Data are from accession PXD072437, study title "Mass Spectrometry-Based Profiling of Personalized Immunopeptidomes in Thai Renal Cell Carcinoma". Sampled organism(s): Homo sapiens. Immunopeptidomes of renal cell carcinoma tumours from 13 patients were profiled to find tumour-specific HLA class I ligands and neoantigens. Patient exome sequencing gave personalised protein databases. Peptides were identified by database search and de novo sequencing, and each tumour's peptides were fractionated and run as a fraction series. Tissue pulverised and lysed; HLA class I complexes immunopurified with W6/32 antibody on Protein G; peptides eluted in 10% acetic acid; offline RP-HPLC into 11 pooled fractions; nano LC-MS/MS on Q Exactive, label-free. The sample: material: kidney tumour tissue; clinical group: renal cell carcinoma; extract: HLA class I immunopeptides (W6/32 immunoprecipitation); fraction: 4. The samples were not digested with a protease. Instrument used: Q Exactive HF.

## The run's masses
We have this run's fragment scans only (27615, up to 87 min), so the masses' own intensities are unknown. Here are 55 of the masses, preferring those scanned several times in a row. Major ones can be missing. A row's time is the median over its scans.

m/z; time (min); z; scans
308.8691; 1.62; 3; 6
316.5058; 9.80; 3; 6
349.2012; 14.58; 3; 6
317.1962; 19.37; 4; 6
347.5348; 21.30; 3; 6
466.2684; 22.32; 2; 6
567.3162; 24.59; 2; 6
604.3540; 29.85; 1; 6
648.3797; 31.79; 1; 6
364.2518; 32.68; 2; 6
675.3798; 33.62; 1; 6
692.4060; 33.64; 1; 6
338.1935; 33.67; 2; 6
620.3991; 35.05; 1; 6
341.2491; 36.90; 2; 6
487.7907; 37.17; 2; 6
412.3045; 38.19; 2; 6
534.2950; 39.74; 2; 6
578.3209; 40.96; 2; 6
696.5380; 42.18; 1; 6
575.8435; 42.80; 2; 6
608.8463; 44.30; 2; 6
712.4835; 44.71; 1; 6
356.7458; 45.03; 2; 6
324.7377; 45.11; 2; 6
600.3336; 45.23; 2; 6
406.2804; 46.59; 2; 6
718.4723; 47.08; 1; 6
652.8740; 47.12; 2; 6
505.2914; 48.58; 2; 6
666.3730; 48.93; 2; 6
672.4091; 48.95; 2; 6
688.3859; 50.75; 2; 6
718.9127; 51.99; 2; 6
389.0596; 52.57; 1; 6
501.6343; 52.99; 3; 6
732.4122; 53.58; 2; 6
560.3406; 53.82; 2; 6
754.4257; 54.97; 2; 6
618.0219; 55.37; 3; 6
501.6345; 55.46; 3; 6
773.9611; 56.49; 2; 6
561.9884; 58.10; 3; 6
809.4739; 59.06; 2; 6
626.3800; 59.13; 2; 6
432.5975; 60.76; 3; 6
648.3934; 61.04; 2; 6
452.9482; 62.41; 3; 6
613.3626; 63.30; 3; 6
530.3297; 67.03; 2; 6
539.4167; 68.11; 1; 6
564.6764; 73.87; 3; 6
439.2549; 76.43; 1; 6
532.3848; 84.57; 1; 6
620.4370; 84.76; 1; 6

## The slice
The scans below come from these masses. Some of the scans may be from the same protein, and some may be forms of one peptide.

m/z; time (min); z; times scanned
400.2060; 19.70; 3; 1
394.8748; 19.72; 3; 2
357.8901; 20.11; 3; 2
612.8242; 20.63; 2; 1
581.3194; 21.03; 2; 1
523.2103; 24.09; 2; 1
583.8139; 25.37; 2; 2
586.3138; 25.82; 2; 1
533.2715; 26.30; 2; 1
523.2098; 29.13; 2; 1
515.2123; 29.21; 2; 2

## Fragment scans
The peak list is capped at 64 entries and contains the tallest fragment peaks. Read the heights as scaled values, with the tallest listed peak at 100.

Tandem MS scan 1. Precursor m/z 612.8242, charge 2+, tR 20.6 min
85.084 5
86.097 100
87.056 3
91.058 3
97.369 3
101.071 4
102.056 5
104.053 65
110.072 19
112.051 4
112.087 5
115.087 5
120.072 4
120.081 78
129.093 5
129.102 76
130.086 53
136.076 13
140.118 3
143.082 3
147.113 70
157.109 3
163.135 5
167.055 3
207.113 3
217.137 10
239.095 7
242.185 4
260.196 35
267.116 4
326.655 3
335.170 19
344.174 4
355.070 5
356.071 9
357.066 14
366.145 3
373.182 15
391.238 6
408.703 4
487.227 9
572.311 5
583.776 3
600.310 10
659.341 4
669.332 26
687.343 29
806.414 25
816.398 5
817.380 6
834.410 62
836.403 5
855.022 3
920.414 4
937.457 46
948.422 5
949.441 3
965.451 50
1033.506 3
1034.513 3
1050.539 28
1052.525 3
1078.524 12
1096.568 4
Explained peaks: 147.113 = y1 +K, 260.196 = y2 +L, 391.238 = y3 +M, 373.182 = b3 +RTD, 487.227 = b4 +N, 600.310 = b5 +I, 687.343 = b6 +S, 344.174 = b6(2+), 834.410 = b7 +F, 965.451 = b8 +M, 129.102 = y1-H2O, 130.086 = y1-NH3, 242.185 = y2-H2O, 669.332 = b6-H2O, 335.170 = b6-H2O(2+), 816.398 = b7-H2O, 817.380 = b7-NH3, 408.703 = b7-H2O(2+), 948.422 = b8-NH3, 572.311 = a5, 806.414 = a7, 937.457 = a8, 366.145 = internal SFM, 86.097 = imm. L/I, 87.056 = imm. N, 104.053 = imm. M, 112.087 = imm. R-NH3, 120.081 = imm. F
Assignment: RTDNISFMLK 0.99
From: Tyrosine-protein kinase JAK1 (JAK1, P23458)

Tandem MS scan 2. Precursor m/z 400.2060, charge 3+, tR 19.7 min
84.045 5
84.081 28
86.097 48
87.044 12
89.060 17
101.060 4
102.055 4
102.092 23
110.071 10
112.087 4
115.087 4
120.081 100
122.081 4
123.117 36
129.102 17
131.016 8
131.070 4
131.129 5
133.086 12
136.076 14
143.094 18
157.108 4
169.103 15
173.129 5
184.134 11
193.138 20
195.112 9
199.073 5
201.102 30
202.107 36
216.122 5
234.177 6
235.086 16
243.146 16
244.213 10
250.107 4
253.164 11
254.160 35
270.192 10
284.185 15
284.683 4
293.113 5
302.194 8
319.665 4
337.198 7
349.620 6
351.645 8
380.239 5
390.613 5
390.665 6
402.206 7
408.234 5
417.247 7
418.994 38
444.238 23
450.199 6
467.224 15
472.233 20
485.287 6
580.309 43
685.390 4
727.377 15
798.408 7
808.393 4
Explained peaks: 467.224 = y3 +REY, 580.309 = y4 +L, 727.377 = y5 +F, 798.408 = y6 +A, 254.160 = b2 +RP, 201.102 = b3(2+) +M[+15.9949], 472.233 = b4 +A, 293.113 = y2-H2O, 450.199 = y3-NH3, 337.198 = b3-CH4SO, 408.234 = b4-CH4SO, 444.238 = a4, 84.045 = imm. E-H2O, 86.097 = imm. L/I, 102.055 = imm. E, 112.087 = imm. R-NH3, 120.081 = imm. F, 136.076 = imm. Y
Assignment: RPM[+15.9949]AFLREY 0.99
From: cAMP-dependent protein kinase type I-alpha regulatory subunit (PRKAR1A, P10644)

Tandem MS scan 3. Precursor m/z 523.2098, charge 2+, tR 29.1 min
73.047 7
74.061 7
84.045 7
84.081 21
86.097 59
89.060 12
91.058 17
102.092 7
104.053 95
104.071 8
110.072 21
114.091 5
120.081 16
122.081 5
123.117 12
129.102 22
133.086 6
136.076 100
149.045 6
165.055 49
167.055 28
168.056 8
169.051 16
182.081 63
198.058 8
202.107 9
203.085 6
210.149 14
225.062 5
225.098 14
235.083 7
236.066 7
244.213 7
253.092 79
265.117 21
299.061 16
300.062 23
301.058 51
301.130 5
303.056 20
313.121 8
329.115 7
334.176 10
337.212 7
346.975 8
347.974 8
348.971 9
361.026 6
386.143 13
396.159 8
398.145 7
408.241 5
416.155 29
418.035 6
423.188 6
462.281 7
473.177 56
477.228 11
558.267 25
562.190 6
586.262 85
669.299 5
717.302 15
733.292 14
Explained peaks: 182.081 = y1 +Y, 329.115 = y2 +M[+15.9949], 253.092 = b2 +DH, 416.155 = b3 +Y, 473.177 = b4 +G, 586.262 = b5 +I, 717.302 = b6 +M, 265.117 = y2-CH4SO, 396.159 = y3-CH4SO, 235.083 = b2-H2O, 398.145 = b3-H2O, 225.098 = a2, 558.267 = a5, 301.130 = internal HY, 334.176 = internal YGI, 86.097 = imm. L/I, 104.053 = imm. M, 110.072 = imm. H, 136.076 = imm. Y
Assignment: DHYGIMM[+15.9949]Y 0.65; else DHYGIM[+15.9949]MY 0.35
From: MORC family CW-type zinc finger protein 3 (MORC3, Q14149)

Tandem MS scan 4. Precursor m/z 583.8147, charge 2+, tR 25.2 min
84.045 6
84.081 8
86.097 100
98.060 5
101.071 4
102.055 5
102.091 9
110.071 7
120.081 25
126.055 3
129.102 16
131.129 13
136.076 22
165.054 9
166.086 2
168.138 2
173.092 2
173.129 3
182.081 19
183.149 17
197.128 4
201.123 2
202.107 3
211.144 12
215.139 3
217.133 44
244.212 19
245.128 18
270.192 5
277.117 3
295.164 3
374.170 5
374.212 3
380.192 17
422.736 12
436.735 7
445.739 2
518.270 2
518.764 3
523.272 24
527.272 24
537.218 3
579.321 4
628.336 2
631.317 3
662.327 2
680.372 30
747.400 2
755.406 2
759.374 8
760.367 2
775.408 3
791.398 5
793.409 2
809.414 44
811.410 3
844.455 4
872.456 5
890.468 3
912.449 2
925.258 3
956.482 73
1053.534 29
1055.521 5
Explained peaks: 182.081 = y1 +Y, 295.164 = y2 +L, 579.321 = y4 +RQ, 680.372 = y5 +T, 809.414 = y6 +E, 956.482 = y7 +F, 1053.534 = y8 +P, 527.272 = y8(2+), 211.144 = b2 +IP, 872.456 = b7, 436.735 = b7(2+), 791.398 = y6-H2O, 518.270 = y8-H2O(2+), 183.149 = a2, 217.133 = internal PF-CO, 245.128 = internal PF, 277.117 = internal FE, 374.170 = internal PFE, 631.317 = internal PFETR, 759.374 = internal PFETRQ, 84.045 = imm. E-H2O, 86.097 = imm. L/I, 101.071 = imm. Q, 102.055 = imm. E, 120.081 = imm. F, 136.076 = imm. Y
Assignment: IPFETRQLY 0.99
From: E3 ubiquitin-protein ligase HECTD1 (HECTD1, Q9ULT8)

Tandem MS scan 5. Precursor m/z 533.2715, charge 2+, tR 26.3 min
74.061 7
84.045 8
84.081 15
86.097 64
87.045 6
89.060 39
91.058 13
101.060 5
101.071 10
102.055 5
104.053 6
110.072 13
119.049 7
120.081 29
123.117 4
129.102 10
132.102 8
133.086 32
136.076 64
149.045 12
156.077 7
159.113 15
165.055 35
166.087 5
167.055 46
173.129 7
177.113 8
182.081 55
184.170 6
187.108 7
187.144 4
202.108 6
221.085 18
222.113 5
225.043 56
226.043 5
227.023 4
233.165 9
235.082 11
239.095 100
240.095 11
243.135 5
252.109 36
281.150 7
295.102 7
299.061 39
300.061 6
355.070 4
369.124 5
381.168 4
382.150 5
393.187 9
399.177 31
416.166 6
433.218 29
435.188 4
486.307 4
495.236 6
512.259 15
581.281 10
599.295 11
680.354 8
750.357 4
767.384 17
Explained peaks: 182.081 = y1 +Y, 281.150 = y2 +V, 252.109 = b2 +NH, 399.177 = b3 +F, 512.259 = b4 +L, 599.295 = b5 +S, 235.082 = b2-NH3, 381.168 = b3-H2O, 382.150 = b3-NH3, 495.236 = b4-NH3, 581.281 = b5-H2O, 680.354 = b6-H2O, 767.384 = b7-H2O, 86.097 = imm. L/I, 110.072 = imm. H, 120.081 = imm. F, 136.076 = imm. Y
Assignment: NHFLSVSVY 0.99
From: Serine-protein kinase ATM (ATM, Q13315)

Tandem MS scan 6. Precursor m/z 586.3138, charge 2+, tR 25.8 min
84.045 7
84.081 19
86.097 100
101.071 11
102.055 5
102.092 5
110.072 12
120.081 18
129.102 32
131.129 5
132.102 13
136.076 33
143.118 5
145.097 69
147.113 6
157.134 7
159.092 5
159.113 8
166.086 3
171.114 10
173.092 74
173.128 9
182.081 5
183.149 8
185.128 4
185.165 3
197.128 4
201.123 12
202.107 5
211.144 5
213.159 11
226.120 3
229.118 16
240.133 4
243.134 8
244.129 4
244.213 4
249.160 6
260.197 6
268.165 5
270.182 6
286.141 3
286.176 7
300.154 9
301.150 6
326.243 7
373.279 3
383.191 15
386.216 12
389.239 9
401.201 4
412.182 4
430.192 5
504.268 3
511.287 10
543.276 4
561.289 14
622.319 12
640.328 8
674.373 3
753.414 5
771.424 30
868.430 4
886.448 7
Explained peaks: 132.102 = y1 +I, 389.239 = y3 +KE, 504.268 = y4 +D, 561.289 = y5 +G, 674.373 = y6 +L, 771.424 = y7 +P, 386.216 = y7(2+), 886.448 = y8 +D, 173.092 = b2 +TA, 286.176 = b3 +L, 401.201 = b4 +D, 243.134 = y2-H2O, 543.276 = y5-H2O, 753.414 = y7-H2O, 268.165 = b3-H2O, 383.191 = b4-H2O, 145.097 = a2, 143.118 = internal LG-CO, 157.134 = internal AL-CO, 171.114 = internal LG, 183.149 = internal PL-CO, 185.128 = internal AL, 201.123 = internal LD-CO, 211.144 = internal PL, 229.118 = internal LD, 244.129 = internal DK, 286.141 = internal LGD, 300.154 = internal ALD, 301.150 = internal GDK, 430.192 = internal GDKE, 511.287 = internal PLGDK, 640.328 = internal PLGDKE, 84.045 = imm. E-H2O, 84.081 = imm. K-NH3, 86.097 = imm. L/I, 102.055 = imm. E
Assignment: TALDPLGDKEI 0.99
From: Disabled homolog 2 (DAB2, P98082)

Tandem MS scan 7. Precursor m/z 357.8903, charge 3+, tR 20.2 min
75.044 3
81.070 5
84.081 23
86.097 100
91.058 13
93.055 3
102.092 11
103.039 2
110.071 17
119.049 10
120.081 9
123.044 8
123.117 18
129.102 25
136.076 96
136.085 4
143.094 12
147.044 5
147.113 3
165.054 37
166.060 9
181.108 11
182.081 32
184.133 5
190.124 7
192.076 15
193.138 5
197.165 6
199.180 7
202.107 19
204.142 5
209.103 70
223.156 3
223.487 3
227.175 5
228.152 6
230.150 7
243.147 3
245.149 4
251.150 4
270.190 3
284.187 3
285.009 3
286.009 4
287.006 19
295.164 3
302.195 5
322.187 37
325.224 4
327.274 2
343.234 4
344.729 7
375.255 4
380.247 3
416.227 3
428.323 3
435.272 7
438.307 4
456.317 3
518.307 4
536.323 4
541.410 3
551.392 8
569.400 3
Explained peaks: 182.081 = y1 +Y, 295.164 = y2 +L, 209.103 = b2 +AH, 322.187 = b3 +I, 435.272 = b4 +L, 536.323 = b5 +T, 518.307 = b5-H2O, 380.247 = b7-H2O(2+), 181.108 = a2, 199.180 = internal IL-CO, 223.156 = internal HI-CO, 227.175 = internal IL, 230.150 = internal TK, 251.150 = internal HI, 325.224 = internal LTK-H2O, 343.234 = internal LTK, 456.317 = internal ILTK, 84.081 = imm. K-NH3, 86.097 = imm. L/I, 110.071 = imm. H, 136.076 = imm. Y
Assignment: AHILTKILY 0.99
From: Coatomer subunit gamma-1 (COPG1, Q9Y678)

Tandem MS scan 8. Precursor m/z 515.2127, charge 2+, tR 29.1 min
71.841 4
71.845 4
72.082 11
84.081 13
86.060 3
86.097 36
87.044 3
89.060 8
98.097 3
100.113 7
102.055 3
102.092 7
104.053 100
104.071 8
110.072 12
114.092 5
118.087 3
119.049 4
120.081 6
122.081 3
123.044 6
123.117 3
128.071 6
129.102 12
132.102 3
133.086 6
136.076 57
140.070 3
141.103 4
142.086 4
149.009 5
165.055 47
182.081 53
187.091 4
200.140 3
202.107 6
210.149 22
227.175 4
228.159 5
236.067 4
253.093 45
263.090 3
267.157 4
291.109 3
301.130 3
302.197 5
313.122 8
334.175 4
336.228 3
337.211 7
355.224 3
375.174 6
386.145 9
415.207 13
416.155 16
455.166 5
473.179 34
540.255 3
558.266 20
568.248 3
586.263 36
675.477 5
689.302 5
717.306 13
Explained peaks: 182.081 = y1 +Y, 313.122 = y2 +M, 253.093 = b2 +DH, 416.155 = b3 +Y, 473.179 = b4 +G, 586.263 = b5 +I, 717.306 = b6 +M, 455.166 = b4-H2O, 568.248 = b5-H2O, 558.266 = a5, 263.090 = internal MM, 301.130 = internal HY, 334.175 = internal YGI, 86.097 = imm. L/I, 104.053 = imm. M, 110.072 = imm. H, 136.076 = imm. Y
Assignment: DHYGIMMY 0.99
From: MORC family CW-type zinc finger protein 3 (MORC3, Q14149)

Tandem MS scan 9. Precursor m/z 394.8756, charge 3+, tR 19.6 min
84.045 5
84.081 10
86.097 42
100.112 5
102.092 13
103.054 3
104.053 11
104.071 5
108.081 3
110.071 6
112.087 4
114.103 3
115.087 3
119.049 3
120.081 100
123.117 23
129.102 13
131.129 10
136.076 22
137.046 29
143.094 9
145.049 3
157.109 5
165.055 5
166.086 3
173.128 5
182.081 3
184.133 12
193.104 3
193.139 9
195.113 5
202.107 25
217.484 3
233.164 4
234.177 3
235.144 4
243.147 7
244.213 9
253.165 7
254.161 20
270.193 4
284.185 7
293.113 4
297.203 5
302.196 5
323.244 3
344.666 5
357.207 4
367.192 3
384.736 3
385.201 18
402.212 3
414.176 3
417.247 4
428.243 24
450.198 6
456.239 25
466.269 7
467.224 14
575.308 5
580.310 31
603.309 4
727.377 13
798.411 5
Against scan 2, this peptide measures about 15.99 Da lighter. Recurring here: that scan's b2, y3, y4, y5 and y6. Shifted by that mass, divided by the ion's charge: that scan's b3(2+) to 193.104, b4 to 456.239.
Explained peaks: 182.081 = y1 +Y, 467.224 = y3 +RE, 580.310 = y4 +L, 727.377 = y5 +F, 798.411 = y6 +A, 254.161 = b2 +RP, 385.201 = b3 +M, 193.104 = b3(2+), 456.239 = b4 +A, 603.309 = b5 +F, 293.113 = y2-H2O, 450.198 = y3-NH3, 367.192 = b3-H2O, 357.207 = a3, 428.243 = a4, 575.308 = a5, 270.193 = internal LR, 84.045 = imm. E-H2O, 86.097 = imm. L/I, 104.053 = imm. M, 112.087 = imm. R-NH3, 120.081 = imm. F, 136.076 = imm. Y
Assignment: RPMAFLREY 0.99
From: cAMP-dependent protein kinase type I-alpha regulatory subunit (PRKAR1A, P10644)

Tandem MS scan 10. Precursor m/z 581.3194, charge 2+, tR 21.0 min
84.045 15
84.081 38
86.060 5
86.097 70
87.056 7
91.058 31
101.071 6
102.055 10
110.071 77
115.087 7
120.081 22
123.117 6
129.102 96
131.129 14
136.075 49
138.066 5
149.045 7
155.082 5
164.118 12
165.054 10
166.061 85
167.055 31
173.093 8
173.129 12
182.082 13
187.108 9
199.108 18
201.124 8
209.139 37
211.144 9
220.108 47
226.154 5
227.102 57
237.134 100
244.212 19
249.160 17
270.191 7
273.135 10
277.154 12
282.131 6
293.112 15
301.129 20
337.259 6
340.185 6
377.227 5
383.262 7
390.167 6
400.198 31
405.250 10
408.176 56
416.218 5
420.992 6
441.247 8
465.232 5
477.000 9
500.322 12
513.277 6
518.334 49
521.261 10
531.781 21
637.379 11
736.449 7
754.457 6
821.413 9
Explained peaks: 182.082 = y1 +Y, 408.176 = y3 +PE, 521.261 = y4 +L, 531.781 = y8(2+), 237.134 = b2 +VH, 400.198 = b3 +Y, 513.277 = b4 +L, 754.457 = b6 +KL, 293.112 = y2-H2O, 390.167 = y3-H2O, 736.449 = b6-H2O, 209.139 = a2, 340.185 = internal LPE, 405.250 = internal YLK, 518.334 = internal YLKL, 84.045 = imm. E-H2O, 84.081 = imm. K-NH3, 86.097 = imm. L/I, 102.055 = imm. E, 110.071 = imm. H, 136.075 = imm. Y
Assignment: VHYLKLPEY 0.99
From: E3 ubiquitin-protein ligase HECTD1 (HECTD1, Q9ULT8)

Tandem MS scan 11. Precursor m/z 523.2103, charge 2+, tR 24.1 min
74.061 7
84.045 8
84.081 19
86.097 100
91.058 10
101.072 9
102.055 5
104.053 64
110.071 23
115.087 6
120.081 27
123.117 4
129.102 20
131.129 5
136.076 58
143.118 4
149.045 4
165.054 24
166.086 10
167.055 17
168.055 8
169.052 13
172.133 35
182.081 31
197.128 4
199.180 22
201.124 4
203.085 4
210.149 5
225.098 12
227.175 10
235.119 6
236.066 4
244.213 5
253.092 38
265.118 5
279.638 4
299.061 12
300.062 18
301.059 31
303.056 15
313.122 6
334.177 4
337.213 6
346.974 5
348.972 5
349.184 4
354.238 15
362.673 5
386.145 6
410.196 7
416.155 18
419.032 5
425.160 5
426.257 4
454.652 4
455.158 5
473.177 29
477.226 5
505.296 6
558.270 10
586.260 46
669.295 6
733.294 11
Compared with scan 8, this peptide measures about 16.00 Da heavier. The peaks in common include that scan's b2, b3, b4, b5, y1 and y2. Shifted by that mass: scan 8's b6 to 733.294.
Explained peaks: 182.081 = y1 +Y, 313.122 = y2 +M, 253.092 = b2 +DH, 416.155 = b3 +Y, 473.177 = b4 +G, 586.260 = b5 +I, 733.294 = b6 +M[+15.9949], 669.295 = b6-CH4SO, 225.098 = a2, 558.270 = a5, 334.177 = internal YGI, 86.097 = imm. L/I, 104.053 = imm. M, 110.071 = imm. H, 136.076 = imm. Y
Assignment: DHYGIM[+15.9949]MY 0.98
From: MORC family CW-type zinc finger protein 3 (MORC3, Q14149)

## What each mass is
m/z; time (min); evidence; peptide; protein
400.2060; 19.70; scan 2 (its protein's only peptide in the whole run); RPM[+15.9949]AFLREY; PRKAR1A (rests on one peptide)
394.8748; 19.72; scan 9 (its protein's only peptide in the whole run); RPMAFLREY; PRKAR1A (rests on one peptide)
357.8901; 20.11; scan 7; AHILTKILY; COPG1
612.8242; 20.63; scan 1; RTDNISFMLK; JAK1
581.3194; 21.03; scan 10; VHYLKLPEY; HECTD1
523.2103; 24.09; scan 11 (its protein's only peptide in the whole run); DHYGIM[+15.9949]MY; MORC3 (rests on one peptide)
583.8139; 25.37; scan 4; IPFETRQLY; HECTD1
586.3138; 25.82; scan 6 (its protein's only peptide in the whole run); TALDPLGDKEI; DAB2 (rests on one peptide)
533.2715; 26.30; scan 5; NHFLSVSVY; ATM
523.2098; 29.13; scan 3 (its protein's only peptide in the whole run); DHYGIMM[+15.9949]Y (site uncertain); MORC3 (rests on one peptide)
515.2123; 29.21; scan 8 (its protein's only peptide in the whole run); DHYGIMMY; MORC3 (rests on one peptide)

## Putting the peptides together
- Scans 4 and 10: 2 peptides of E3 ubiquitin-protein ligase HECTD1 (HECTD1, Q9ULT8). These scans cover residues 2075-2083 and 2580-2588 of its 2610 residues.